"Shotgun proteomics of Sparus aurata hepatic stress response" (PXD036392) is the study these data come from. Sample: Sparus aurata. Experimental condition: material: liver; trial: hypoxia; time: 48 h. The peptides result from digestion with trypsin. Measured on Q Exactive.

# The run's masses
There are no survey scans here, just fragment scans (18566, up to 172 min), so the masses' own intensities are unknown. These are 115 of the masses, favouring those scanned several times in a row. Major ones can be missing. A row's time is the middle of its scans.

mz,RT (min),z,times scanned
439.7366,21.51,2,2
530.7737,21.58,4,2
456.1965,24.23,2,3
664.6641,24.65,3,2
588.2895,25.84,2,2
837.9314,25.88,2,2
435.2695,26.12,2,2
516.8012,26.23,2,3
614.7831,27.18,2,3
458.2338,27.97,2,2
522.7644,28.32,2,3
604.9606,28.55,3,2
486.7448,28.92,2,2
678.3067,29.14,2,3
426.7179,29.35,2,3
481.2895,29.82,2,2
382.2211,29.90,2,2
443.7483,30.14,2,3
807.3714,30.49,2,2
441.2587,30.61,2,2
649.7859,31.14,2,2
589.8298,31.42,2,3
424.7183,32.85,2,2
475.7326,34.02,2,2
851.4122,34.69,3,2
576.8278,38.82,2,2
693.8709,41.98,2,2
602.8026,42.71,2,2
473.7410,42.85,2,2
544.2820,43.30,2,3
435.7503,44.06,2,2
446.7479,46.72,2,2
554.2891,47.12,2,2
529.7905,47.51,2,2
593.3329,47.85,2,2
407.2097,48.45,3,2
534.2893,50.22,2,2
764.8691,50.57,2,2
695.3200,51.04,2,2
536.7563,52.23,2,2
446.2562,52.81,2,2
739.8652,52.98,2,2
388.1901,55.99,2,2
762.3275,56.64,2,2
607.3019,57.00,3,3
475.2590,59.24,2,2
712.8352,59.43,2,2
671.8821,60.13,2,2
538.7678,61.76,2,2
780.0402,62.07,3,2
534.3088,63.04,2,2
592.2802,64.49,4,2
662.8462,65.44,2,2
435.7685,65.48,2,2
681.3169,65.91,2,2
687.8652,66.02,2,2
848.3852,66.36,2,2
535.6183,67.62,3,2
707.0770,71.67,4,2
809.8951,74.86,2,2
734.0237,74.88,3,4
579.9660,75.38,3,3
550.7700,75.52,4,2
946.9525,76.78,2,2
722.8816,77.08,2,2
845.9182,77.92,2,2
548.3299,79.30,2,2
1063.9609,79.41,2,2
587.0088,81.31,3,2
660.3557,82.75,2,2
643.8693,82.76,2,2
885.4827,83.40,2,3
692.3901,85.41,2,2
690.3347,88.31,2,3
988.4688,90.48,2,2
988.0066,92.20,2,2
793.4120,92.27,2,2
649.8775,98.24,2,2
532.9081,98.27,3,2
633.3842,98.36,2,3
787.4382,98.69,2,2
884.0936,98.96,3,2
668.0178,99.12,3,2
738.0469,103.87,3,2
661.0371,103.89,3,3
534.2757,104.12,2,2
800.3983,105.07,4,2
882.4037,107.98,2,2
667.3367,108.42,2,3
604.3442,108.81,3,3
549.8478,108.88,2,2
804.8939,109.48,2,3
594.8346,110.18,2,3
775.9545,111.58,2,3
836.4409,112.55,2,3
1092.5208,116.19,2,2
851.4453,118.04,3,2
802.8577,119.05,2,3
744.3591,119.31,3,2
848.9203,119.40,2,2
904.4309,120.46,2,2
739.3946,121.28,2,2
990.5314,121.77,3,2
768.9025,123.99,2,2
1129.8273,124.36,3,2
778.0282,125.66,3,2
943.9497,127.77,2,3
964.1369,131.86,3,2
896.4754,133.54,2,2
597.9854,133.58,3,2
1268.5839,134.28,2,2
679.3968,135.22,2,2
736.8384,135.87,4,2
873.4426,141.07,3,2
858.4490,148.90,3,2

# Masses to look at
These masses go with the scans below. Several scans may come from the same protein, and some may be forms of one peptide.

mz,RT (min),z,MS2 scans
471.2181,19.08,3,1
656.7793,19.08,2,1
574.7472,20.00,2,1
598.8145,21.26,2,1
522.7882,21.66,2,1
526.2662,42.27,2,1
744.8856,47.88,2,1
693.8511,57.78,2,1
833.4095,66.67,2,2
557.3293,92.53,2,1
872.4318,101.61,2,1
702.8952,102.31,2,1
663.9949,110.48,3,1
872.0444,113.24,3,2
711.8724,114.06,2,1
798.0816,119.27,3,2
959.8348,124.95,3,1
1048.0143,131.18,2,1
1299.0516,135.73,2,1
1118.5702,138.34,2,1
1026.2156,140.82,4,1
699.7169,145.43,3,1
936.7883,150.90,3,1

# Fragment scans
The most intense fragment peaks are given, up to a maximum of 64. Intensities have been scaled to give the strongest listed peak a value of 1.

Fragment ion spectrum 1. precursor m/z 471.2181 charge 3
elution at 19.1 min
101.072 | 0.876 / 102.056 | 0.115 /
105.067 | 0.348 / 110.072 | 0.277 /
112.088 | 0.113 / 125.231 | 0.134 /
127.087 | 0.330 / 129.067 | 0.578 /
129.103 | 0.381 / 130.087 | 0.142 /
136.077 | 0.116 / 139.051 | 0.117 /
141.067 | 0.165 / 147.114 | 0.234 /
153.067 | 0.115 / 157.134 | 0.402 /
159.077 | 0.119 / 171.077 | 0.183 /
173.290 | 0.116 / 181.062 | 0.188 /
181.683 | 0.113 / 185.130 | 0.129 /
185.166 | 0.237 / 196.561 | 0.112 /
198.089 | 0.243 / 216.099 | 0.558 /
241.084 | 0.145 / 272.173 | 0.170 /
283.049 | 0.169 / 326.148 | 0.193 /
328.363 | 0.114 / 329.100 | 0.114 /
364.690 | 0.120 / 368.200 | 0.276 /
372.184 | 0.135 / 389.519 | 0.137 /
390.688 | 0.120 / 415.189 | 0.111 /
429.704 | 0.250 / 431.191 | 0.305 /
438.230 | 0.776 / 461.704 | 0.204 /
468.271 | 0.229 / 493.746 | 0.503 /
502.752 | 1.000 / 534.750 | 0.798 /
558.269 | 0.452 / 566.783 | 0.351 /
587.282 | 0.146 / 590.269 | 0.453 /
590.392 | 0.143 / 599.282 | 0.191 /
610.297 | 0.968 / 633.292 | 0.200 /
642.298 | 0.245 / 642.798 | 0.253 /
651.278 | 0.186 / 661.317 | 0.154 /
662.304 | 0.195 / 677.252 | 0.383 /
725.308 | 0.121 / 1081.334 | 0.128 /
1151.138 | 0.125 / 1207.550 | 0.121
First choice: GASQEGM(+15.99)SYGRPR
How sure: very likely, 90%
Labelled peaks:
272.173,y2 +PR
368.200,y6^2+
534.750,y9^2+ +EGM(+15.99)
642.298,y11^2+ +SQ
129.067,b2 +GA
216.099,b3 +S
677.252,b7
468.271,y4-NH3
502.752,y9-CH4SO^2+
590.269,y10-NH3^2+
610.297,y11-CH4SO^2+
633.292,y11-H2O^2+
198.089,b3-H2O
326.148,b4-H2O
101.072,a2
102.056,E immonium
112.088,R-NH3 immonium
136.077,Y immonium
642.798,y11^2+ M+1

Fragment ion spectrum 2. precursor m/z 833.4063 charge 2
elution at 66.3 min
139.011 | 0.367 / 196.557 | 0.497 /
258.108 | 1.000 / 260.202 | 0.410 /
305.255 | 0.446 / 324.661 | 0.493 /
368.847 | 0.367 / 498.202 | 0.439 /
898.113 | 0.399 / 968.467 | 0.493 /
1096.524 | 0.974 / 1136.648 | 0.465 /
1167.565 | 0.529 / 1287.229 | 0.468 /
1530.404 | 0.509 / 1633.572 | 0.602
First choice: ADALQAGASQFETSAAK
How sure: very likely, 90%
Labelled peaks:
968.467,y9
1096.524,y11 +GA
1167.565,y12 +A
258.108,b3 +ADA

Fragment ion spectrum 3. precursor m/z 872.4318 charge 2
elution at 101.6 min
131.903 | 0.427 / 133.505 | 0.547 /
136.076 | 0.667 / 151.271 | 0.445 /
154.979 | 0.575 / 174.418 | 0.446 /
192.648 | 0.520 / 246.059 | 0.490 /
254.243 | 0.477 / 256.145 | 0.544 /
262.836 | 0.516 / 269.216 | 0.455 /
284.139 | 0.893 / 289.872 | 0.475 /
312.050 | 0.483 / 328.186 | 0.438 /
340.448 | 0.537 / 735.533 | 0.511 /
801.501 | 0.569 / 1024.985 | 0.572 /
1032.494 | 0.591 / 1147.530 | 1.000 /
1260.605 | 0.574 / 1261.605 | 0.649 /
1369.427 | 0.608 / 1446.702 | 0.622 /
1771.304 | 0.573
First choice: LSPWIDADAEIQTER
How sure: very likely, 90%
Labelled peaks:
1032.494,y9
1147.530,y10 +D
1260.605,y11 +I
1446.702,y12 +W
1261.605,y11 M+1

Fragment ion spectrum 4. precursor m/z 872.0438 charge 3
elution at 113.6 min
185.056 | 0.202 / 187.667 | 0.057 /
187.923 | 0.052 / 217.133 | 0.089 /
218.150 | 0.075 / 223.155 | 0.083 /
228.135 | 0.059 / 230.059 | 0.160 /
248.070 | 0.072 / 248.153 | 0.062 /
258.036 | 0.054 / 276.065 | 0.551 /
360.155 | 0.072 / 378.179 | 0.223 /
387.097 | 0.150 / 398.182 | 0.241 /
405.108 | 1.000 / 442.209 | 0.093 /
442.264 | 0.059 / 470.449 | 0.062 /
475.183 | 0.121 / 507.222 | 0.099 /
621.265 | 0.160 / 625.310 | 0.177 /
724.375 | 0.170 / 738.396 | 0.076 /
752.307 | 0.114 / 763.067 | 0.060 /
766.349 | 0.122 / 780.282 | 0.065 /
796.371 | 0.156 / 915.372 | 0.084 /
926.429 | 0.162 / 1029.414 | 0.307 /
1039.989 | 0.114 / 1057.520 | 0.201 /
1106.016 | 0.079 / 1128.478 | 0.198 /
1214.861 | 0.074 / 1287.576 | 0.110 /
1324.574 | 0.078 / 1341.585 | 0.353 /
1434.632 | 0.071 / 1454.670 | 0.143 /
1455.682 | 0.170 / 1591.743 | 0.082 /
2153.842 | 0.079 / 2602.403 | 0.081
First choice: C(+57.02)DEMGGIPYHINVVNYMNEC(+57.02)AK
How sure: near certain, 99%
Labelled peaks:
218.150,y2 +AK
378.179,y3 +C(+57.02)
507.222,y4 +E
621.265,y5 +N
752.307,y6 +M
915.372,y7 +Y
1029.414,y8 +N
1128.478,y9 +V
1341.585,y11 +NV
1454.670,y12 +I
1591.743,y13 +H
796.371,y13^2+
926.429,y15^2+ +PY
1039.989,y18^2+ +GGI
276.065,b2 +C(+57.02)D
405.108,b3 +E
1324.574,y11-NH3
387.097,b3-H2O
248.070,a2
228.135,int. IN
398.182,int. PYH
625.310,int. PYHIN
724.375,int. PYHINV
1455.682,y12 M+1

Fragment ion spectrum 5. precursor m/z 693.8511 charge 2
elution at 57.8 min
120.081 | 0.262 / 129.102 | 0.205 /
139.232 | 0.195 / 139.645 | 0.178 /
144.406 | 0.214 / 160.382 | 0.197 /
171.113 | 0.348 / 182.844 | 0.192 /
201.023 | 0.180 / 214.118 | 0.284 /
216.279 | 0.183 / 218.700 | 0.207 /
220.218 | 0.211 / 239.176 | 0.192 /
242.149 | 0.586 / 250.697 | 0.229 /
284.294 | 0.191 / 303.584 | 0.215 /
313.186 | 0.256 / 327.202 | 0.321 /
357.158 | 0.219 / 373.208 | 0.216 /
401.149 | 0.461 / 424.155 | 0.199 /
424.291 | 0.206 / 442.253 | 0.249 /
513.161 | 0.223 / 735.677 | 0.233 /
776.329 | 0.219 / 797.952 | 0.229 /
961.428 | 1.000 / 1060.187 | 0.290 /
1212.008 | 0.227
First choice: VAAALPGMDSTPEK
How sure: very likely, 90%
Labelled peaks:
373.208,y3 +PEK
961.428,y9
171.113,b2 +VA
242.149,b3 +A
313.186,b4 +A
129.102,y1-H2O
214.118,int. AAA
327.202,int. AAAL
401.149,int. PGMD

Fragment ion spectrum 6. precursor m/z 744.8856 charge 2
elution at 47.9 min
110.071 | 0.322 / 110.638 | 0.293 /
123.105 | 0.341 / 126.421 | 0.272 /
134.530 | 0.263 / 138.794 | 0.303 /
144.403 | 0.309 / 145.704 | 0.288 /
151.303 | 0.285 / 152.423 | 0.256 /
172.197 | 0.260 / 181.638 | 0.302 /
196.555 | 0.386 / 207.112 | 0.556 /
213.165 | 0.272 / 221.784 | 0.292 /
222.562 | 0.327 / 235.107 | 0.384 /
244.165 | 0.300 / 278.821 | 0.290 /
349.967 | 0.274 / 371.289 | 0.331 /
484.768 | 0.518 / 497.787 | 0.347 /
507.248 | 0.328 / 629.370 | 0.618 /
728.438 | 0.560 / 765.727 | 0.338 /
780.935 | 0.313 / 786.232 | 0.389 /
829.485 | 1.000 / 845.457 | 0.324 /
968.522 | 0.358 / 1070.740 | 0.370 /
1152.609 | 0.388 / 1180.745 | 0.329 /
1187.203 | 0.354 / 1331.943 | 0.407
First choice: VDTDTQTVVLQGGR
How sure: toss-up, 60%
Alternative assignments: anything else, toss-up, 40%
Labelled peaks:
629.370,y6
728.438,y7 +V
829.485,y8 +T

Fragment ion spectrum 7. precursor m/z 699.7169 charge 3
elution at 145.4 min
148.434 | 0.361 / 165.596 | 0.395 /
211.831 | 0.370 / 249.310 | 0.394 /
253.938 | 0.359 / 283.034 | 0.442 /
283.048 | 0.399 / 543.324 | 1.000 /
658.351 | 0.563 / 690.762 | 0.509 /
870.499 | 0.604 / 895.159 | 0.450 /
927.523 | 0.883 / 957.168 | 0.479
First choice: VC(+57.02)LLQDSLLQGLVDSPALR
How sure: toss-up, 60%
Alternative assignments: anything else, toss-up, 40%
Labelled peaks:
543.324,y5
658.351,y6 +D
870.499,y8 +LV
927.523,y9 +G

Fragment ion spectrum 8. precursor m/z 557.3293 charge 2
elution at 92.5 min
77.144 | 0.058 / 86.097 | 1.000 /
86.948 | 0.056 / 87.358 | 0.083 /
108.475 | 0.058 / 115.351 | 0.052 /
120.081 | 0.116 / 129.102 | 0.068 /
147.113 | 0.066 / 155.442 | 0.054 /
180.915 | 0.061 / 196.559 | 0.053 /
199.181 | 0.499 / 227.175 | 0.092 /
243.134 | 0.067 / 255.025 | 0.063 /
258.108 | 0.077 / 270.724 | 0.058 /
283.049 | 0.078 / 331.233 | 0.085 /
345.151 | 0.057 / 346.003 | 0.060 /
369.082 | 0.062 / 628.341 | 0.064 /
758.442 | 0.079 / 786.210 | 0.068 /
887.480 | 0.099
First choice: LLEGLQELAK
How sure: likely, 70%
Alternative assignments: anything else, long shot, 30%
Labelled peaks:
147.113,y1 +K
331.233,y3 +LA
758.442,y7
887.480,y8 +E
227.175,b2 +LL
129.102,y1-H2O
199.181,a2
243.134,int. LE
258.108,int. QE
86.097,L/I immonium

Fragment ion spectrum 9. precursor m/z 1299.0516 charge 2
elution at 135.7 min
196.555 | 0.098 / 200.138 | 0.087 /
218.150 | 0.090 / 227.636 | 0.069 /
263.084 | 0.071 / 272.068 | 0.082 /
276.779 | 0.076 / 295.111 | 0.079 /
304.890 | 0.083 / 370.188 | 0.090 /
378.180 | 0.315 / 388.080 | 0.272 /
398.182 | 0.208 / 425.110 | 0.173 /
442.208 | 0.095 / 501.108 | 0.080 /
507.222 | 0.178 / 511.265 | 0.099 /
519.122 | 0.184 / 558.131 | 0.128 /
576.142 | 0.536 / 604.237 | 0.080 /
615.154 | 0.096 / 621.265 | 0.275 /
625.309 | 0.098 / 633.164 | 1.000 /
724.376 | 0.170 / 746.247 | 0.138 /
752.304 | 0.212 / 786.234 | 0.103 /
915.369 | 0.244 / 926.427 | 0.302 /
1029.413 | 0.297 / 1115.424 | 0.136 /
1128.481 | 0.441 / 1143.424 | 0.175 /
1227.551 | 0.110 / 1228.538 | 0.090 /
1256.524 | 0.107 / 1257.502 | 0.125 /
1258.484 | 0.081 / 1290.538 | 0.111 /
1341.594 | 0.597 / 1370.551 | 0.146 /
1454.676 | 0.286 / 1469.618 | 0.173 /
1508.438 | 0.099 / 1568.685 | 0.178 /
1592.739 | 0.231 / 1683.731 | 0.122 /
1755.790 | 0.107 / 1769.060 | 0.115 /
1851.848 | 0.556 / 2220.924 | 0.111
Against scan 4, this peptide measures about 17.02 Da lighter. Recurring here: that scan's y5, y6, y7, y8, y9, y11, y12 and y15^2+. Shifted by that mass: that scan's b3 to 388.080.
First choice: C(+39.99)DEMGGIPYHINVVNYMNEC(+57.02)AK
How sure: likely, 70%
Alternative assignments: anything else, long shot, 30%
Labelled peaks:
218.150,y2 +AK
378.180,y3 +C(+57.02)
507.222,y4 +E
621.265,y5 +N
752.304,y6 +M
915.369,y7 +Y
1029.413,y8 +N
1128.481,y9 +V
1227.551,y10 +V
1341.594,y11 +N
1454.676,y12 +I
1851.848,y15 +PYH
926.427,y15^2+
388.080,b3 +C(+39.99)DE
519.122,b4 +M
576.142,b5 +G
633.164,b6 +G
746.247,b7 +I
1143.424,b10 +PYH
1370.551,b12 +IN
1469.618,b13 +V
1568.685,b14 +V
200.138,y2-H2O
604.237,y5-NH3
501.108,b4-H2O
558.131,b5-H2O
615.154,b6-H2O
1115.424,a10
1290.538,p-NH3^2+
295.111,int. YM
398.182,int. PYH
511.265,int. IPYH
625.309,int. PYHIN
724.376,int. PYHINV

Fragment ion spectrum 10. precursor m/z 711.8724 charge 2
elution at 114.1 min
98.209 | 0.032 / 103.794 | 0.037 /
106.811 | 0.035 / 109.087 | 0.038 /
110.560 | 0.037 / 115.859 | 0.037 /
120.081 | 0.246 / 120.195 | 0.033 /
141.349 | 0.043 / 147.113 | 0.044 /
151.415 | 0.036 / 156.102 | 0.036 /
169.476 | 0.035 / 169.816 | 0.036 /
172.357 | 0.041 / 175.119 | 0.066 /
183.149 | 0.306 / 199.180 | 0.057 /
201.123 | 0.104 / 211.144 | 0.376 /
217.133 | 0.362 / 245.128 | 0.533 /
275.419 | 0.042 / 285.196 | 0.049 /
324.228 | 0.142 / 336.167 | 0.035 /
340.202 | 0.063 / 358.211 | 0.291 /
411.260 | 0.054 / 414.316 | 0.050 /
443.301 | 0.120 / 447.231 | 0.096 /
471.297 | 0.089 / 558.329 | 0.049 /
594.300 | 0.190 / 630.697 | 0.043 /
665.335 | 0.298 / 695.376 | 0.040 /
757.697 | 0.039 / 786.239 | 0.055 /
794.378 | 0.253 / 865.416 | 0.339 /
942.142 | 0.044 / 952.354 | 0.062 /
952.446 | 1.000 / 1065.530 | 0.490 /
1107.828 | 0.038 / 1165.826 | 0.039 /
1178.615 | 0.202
First choice: FPLLSAEAFANSR
How sure: near certain, 99%
Labelled peaks:
175.119,y1 +R
447.231,y4 +ANS
594.300,y5 +F
665.335,y6 +A
794.378,y7 +E
865.416,y8 +A
952.446,y9 +S
1065.530,y10 +L
1178.615,y11 +L
245.128,b2 +FP
358.211,b3 +L
471.297,b4 +L
558.329,b5 +S
340.202,b3-H2O
217.133,a2
443.301,a4
183.149,int. PL-CO
201.123,int. LS
211.144,int. PL
324.228,int. PLL
411.260,int. PLLS
120.081,F immonium

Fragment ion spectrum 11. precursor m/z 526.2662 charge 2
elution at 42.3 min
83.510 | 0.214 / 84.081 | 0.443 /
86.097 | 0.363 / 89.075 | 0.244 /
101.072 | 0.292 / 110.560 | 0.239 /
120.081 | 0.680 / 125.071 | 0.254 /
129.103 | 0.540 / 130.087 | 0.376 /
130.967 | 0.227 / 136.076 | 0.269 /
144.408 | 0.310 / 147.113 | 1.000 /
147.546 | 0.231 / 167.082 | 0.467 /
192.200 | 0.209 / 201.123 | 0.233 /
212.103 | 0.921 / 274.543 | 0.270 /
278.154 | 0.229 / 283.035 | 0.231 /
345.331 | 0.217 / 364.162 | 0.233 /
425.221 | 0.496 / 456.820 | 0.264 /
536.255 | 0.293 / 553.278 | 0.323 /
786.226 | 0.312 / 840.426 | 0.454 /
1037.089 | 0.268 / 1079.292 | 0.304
First choice: PNTSVQFMK
How sure: near certain, 99%
Labelled peaks:
147.113,y1 +K
278.154,y2 +M
425.221,y3 +F
553.278,y4 +Q
840.426,y7 +TSV
212.103,b2 +PN
129.103,y1-H2O
130.087,y1-NH3
536.255,y4-NH3
84.081,K-NH3 immonium
101.072,Q immonium
120.081,F immonium

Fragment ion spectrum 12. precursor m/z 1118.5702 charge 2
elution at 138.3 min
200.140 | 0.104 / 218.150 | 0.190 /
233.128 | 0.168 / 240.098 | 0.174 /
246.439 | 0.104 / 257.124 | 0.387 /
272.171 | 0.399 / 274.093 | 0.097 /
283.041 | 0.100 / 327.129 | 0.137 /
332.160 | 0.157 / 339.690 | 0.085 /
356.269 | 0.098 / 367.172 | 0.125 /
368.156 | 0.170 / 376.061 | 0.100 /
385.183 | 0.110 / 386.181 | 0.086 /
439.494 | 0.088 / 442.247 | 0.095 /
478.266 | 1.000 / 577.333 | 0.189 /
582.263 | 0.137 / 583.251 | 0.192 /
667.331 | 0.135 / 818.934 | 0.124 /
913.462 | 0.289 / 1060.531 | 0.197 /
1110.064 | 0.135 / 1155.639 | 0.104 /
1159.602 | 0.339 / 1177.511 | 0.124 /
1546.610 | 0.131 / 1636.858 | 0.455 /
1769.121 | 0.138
First choice: QQQQSPPTLEEFVFVPYAK
How sure: very likely, 90%
Labelled peaks:
218.150,y2 +AK
478.266,y4 +PY
577.333,y5 +V
1636.858,y14
818.934,y14^2+
257.124,b2 +QQ
385.183,b3 +Q
200.140,y2-H2O
240.098,b2-NH3
367.172,b3-H2O
368.156,b3-NH3
582.263,b5-H2O
583.251,b5-NH3
332.160,int. PYA
667.331,int. PPTLEE

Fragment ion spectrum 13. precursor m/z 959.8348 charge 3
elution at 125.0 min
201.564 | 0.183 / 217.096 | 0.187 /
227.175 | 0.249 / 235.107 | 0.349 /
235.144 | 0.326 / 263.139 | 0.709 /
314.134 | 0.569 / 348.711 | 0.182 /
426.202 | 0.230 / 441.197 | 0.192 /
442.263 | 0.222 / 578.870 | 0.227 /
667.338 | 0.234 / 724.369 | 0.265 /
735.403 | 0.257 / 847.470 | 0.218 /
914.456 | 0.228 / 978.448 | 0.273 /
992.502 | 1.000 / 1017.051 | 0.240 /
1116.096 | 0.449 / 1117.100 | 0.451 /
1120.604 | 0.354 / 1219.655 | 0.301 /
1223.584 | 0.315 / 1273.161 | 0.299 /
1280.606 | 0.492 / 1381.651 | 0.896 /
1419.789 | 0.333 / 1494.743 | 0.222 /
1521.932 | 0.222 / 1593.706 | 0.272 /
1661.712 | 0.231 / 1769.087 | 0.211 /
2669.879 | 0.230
First choice: FSVPTDPTTNEGLVTVVKPIDYEISR
How sure: very likely, 90%
Labelled peaks:
667.338,y5
992.502,y8 +PID
1120.604,y9 +K
1219.655,y10 +V
1419.789,y12 +TV
1017.051,y18^2+
1116.096,y20^2+ +PT
235.107,b2 +FS
217.096,b2-H2O
314.134,int. PTD

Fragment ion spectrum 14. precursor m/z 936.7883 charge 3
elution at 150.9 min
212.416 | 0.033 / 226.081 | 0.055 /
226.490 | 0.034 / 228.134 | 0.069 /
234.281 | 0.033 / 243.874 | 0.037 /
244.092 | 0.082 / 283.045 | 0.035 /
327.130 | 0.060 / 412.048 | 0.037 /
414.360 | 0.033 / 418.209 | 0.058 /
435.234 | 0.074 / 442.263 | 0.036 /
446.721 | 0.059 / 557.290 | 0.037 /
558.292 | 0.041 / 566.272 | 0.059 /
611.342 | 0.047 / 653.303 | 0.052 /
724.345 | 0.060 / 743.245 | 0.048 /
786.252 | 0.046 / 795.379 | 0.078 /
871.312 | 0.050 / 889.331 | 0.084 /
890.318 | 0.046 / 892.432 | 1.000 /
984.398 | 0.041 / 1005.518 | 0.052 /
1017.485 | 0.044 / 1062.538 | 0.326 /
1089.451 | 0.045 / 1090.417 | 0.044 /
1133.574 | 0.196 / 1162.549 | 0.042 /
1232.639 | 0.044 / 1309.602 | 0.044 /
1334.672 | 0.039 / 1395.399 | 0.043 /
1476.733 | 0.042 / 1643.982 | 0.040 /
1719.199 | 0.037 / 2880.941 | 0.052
First choice: ENTADDNFLSLLNEVAGIPAASMPYR
How sure: very likely, 90%
Labelled peaks:
435.234,y3 +PYR
566.272,y4 +M
653.303,y5 +S
724.345,y6 +A
795.379,y7 +A
892.432,y8 +P
446.721,y8^2+
1005.518,y9 +I
1062.538,y10 +G
1133.574,y11 +A
1232.639,y12 +V
244.092,b2 +EN
418.209,y3-NH3
558.292,y11-H2O^2+
226.081,b2-H2O
327.130,b3-H2O
743.245,b7-NH3
889.331,b8-H2O
890.318,b8-NH3
1089.451,b10-H2O
1090.417,b10-NH3
228.134,int. LN

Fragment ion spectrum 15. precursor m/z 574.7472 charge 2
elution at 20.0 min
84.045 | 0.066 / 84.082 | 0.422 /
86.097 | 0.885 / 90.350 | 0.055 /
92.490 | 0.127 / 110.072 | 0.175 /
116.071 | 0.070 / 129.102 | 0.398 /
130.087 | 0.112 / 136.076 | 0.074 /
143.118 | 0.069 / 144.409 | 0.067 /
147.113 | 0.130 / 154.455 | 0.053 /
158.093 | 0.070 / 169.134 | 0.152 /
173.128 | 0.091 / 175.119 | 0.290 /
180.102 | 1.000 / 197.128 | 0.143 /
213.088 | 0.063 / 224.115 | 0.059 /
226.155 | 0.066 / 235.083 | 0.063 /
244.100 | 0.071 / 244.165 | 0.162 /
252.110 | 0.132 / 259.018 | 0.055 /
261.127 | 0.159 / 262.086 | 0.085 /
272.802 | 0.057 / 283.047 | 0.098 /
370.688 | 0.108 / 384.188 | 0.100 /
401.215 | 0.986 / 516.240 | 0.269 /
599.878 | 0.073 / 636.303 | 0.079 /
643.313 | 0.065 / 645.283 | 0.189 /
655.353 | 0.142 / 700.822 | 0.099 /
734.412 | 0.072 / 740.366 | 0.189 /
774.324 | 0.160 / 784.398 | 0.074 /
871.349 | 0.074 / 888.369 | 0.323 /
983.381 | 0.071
First choice: IM(+15.99)NEEDPER
How sure: near certain, 99%
Labelled peaks:
175.119,y1 +R
401.215,y3 +PE
516.240,y4 +D
645.283,y5 +E
774.324,y6 +E
888.369,y7 +N
261.127,b2 +IM(+15.99)
158.093,y1-NH3
384.188,y3-NH3
871.349,y7-NH3
197.128,b2-CH4SO
213.088,int. DP
262.086,int. M(+15.99)N
84.045,E-H2O immonium
86.097,L/I immonium

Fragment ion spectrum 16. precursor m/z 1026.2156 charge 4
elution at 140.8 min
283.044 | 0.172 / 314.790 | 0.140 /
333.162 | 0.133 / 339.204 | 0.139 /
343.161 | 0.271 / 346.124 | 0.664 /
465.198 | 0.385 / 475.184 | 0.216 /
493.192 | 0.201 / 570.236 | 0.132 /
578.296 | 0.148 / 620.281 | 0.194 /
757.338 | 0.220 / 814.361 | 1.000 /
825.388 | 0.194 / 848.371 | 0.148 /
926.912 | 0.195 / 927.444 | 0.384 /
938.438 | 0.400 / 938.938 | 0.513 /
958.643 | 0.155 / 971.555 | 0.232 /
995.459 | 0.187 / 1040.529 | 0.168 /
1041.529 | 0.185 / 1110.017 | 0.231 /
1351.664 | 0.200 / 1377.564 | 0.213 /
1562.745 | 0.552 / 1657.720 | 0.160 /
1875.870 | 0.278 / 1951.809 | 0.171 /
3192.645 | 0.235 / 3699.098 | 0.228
First choice: TEDFPSGSGGSNSATVYNIDINPESPDFYLIGHC(+57.02)IDGR
How sure: very likely, 90%
Labelled peaks:
620.281,y5
757.338,y6 +H
814.361,y7 +G
927.444,y8 +I
1040.529,y9 +L
1562.745,y13
825.388,y14^2+ +S
1875.870,y16 +PE
938.438,y16^2+
995.459,y17^2+ +N
346.124,b3 +TED
493.192,b4 +F
475.184,b4-H2O
1377.564,b15-H2O
465.198,a4
343.161,int. NID
938.938,y16^2+ M+1
1041.529,y9 M+1

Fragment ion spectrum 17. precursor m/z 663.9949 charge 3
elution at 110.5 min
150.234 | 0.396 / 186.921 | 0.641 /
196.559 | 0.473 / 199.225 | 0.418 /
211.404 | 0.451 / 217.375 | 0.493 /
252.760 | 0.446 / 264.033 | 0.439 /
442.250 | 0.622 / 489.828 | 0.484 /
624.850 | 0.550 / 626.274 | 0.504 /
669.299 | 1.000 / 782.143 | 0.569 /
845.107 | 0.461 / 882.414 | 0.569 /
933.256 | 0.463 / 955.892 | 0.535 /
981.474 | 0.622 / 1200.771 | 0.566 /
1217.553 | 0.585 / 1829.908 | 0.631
First choice: VGDPQEVNGIVNVFC(+57.02)QSK
How sure: toss-up, 60%
Alternative assignments: anything else, toss-up, 40%
Labelled peaks:
669.299,y5
882.414,y7 +NV
981.474,y8 +V
626.274,b6

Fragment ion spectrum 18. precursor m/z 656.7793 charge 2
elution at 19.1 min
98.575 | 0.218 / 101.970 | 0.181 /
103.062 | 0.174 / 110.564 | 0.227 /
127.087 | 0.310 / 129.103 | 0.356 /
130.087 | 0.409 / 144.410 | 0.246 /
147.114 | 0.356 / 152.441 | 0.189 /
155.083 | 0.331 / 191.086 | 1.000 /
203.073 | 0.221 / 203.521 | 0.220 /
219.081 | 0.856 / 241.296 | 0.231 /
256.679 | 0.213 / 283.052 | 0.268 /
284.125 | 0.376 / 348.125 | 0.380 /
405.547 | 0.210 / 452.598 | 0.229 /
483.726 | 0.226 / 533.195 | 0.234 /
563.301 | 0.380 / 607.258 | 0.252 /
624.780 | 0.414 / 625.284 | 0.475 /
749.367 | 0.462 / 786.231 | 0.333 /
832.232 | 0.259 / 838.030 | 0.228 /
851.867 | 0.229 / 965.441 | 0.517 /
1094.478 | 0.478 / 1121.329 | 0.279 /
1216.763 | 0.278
First choice: M(+15.99)AETDADRMEK
How sure: near certain, 99%
Labelled peaks:
147.114,y1 +K
563.301,y4 +RME
749.367,y6 +AD
965.441,y8 +TD
1094.478,y9 +E
219.081,b2 +M(+15.99)A
348.125,b3 +E
129.103,y1-H2O
130.087,y1-NH3
155.083,b2-CH4SO
284.125,b3-CH4SO
191.086,a2
624.780,p-CH4SO^2+
625.284,p-CH4SO^2+ M+1

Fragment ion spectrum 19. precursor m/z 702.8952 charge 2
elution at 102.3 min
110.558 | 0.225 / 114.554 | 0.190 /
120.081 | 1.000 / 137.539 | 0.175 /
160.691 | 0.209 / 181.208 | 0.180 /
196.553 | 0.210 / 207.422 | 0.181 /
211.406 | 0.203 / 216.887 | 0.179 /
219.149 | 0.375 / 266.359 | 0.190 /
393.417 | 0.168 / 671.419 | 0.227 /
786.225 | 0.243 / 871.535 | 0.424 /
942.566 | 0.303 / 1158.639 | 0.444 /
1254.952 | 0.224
First choice: VFSEASLNLVAVR
How sure: very likely, 90%
Labelled peaks:
671.419,y6
871.535,y8 +SL
942.566,y9 +A
1158.639,y11 +SE
219.149,a2
120.081,F immonium

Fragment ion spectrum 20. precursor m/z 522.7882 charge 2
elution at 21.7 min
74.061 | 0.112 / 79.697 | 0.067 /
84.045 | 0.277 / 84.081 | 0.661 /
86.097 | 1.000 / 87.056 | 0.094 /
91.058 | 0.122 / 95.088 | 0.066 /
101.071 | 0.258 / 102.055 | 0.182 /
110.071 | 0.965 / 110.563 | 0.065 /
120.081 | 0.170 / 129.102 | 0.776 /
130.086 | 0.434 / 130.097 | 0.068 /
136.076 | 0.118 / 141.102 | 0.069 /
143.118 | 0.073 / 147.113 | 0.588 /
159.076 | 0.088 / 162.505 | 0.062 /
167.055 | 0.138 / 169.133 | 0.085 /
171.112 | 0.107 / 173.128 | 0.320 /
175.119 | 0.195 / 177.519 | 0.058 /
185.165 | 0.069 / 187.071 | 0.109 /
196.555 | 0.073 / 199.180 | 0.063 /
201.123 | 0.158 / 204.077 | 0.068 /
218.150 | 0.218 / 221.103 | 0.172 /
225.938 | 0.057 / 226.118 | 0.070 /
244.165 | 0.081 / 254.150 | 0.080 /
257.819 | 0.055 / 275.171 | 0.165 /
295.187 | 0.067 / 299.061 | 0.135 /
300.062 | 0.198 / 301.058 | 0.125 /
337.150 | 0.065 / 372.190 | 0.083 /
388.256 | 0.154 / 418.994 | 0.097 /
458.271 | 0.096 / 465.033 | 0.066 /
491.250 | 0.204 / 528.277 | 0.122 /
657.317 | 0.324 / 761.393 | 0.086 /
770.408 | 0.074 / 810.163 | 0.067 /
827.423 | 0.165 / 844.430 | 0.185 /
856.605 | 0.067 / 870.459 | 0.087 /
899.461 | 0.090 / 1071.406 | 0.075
First choice: no peptide assigned

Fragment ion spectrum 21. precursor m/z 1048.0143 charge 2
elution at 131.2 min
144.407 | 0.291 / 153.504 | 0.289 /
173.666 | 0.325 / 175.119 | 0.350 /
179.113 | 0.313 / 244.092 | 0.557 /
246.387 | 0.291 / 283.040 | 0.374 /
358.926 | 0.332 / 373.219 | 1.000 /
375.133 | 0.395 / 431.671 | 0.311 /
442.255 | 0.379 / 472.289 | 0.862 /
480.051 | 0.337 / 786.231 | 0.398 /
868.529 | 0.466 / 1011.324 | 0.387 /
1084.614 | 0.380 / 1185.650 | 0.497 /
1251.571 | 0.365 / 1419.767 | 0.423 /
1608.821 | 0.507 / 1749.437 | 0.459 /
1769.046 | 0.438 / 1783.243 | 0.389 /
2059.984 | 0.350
First choice: ENMIGMSFTN(+0.98)TSPLVVPTR
How sure: very likely, 95%
Labelled peaks:
175.119,y1 +R
373.219,y3 +PT
472.289,y4 +V
868.529,y8
1084.614,y10 +N(+0.98)T
1185.650,y11 +T
1419.767,y13 +SF
244.092,b2 +EN
375.133,b3 +M

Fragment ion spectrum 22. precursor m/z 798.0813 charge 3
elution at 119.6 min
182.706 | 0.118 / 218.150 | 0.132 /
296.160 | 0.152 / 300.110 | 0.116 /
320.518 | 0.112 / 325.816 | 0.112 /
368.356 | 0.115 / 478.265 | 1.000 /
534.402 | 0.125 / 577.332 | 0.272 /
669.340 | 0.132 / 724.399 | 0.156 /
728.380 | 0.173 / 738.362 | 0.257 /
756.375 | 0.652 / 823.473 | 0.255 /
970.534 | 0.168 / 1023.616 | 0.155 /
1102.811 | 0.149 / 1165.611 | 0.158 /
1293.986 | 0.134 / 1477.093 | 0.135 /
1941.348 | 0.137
Relative to scan 12, the neutral mass is about 156.10 Da heavier. Recurring here: that scan's y2, y4 and y5.
First choice: RQQQQSPPTLEEFVFVPYAK
How sure: very likely, 90%
Labelled peaks:
218.150,y2 +AK
478.265,y4 +PY
577.332,y5 +V
724.399,y6 +F
823.473,y7 +V
970.534,y8 +F
669.340,b5
756.375,b6 +S
738.362,b6-H2O
728.380,a6
296.160,int. PPT

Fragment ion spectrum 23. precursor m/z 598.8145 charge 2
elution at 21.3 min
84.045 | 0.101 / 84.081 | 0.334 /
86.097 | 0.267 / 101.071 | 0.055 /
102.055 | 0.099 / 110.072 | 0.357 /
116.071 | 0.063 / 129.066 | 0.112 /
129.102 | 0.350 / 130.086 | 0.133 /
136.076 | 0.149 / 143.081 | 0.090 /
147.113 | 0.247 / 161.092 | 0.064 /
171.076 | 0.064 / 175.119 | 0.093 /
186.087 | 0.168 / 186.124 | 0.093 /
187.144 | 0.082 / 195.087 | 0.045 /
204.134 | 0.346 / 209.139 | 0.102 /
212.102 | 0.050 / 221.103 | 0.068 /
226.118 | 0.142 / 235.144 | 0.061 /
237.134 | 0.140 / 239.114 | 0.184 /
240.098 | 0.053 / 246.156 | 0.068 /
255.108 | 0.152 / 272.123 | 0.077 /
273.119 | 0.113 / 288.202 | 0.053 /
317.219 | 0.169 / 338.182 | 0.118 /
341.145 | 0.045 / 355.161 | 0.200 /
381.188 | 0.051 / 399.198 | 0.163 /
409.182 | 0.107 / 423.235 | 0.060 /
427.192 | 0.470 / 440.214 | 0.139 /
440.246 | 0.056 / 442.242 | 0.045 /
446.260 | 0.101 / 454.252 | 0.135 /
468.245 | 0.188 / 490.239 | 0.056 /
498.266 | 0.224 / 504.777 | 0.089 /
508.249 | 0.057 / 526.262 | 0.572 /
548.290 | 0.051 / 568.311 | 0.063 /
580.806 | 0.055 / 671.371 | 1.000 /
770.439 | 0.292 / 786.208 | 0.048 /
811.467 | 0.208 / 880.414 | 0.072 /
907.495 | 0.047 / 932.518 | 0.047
First choice: STTHVPQELGK
How sure: near certain, 99%
Labelled peaks:
147.113,y1 +K
204.134,y2 +G
317.219,y3 +L
446.260,y4 +E
671.371,y6 +PQ
770.439,y7 +V
907.495,y8 +H
454.252,y8^2+
504.777,y9^2+ +T
427.192,b4
526.262,b5 +V
880.414,b8 +PQE
129.102,y1-H2O
130.086,y1-NH3
186.124,y2-H2O
171.076,b2-H2O
272.123,b3-H2O
409.182,b4-H2O
508.249,b5-H2O
161.092,a2
399.198,a4
498.266,a5
209.139,int. HV-CO
221.103,int. TH-H2O
226.118,int. PQ
237.134,int. HV
239.114,int. TH
338.182,int. THV
355.161,int. PQE
468.245,int. PQEL
84.045,E-H2O immonium
84.081,K-NH3 immonium
86.097,L/I immonium
101.071,Q immonium
102.055,E immonium
110.072,H immonium

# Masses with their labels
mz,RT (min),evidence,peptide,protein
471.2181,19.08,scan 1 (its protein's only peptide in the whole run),GASQEGM(+15.99)SYGRPR,TAGLN (rests on one peptide)
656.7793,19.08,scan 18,M(+15.99)AETDADRMEK,lys
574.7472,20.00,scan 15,IM(+15.99)NEEDPER,CCDC47
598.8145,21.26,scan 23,STTHVPQELGK,ZMPSTE24
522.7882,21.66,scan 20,unassigned,-
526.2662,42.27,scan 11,PNTSVQFMK,FASN
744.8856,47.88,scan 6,VDTDTQTVVLQGGR (uncertain),"AIFM2, if the peptide is right"
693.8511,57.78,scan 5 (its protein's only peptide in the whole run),VAAALPGMDSTPEK,rab41 (rests on one peptide)
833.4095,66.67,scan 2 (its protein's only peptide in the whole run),ADALQAGASQFETSAAK,vamp2 (rests on one peptide)
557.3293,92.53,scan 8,LLEGLQELAK (uncertain),"TTC38, if the peptide is right"
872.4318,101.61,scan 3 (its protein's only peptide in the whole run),LSPWIDADAEIQTER,PRMT5 (rests on one peptide)
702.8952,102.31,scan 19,VFSEASLNLVAVR,FASN
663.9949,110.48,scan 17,VGDPQEVNGIVNVFC(+57.02)QSK (uncertain),"FASN, if the peptide is right"
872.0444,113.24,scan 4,C(+57.02)DEMGGIPYHINVVNYMNEC(+57.02)AK,Uncharacterized oxidoreductase YjmC-like (A0A671UD72)
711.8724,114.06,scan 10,FPLLSAEAFANSR,FASN
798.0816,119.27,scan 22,RQQQQSPPTLEEFVFVPYAK,FASN
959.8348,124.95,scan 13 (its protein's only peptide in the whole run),FSVPTDPTTNEGLVTVVKPIDYEISR,CDH2 (rests on one peptide)
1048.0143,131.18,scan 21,ENMIGMSFTN(+0.98)TSPLVVPTR,Uncharacterized oxidoreductase YjmC-like (A0A671UD72)
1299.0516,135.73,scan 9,C(+39.99)DEMGGIPYHINVVNYMNEC(+57.02)AK (uncertain),"Uncharacterized oxidoreductase YjmC-like (A0A671UD72), if the peptide is right"
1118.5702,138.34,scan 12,QQQQSPPTLEEFVFVPYAK,FASN
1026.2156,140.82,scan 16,TEDFPSGSGGSNSATVYNIDINPESPDFYLIGHC(+57.02)IDGR,FASN
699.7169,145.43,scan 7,VC(+57.02)LLQDSLLQGLVDSPALR (uncertain),"FASN, if the peptide is right"
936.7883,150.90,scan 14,ENTADDNFLSLLNEVAGIPAASMPYR,FASN

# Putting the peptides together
- Scans 4 and 21: 2 peptides of Uncharacterized oxidoreductase YjmC-like (LOC115587339, A0A671UD72). These scans cover residues 133-151 and 325-346 of its 362 residues. Scan 9 may belong here too.
- Scans 10, 11, 12, 14, 16, 19 and 22: 7 peptides of Fatty acid synthase (FASN, A0A671VHI6). These scans cover residues 194-202, 443-468, 825-862, 1087-1106, 1371-1383 and 1701-1713 of its 2493 residues. Scans 7 and 17 may belong here too.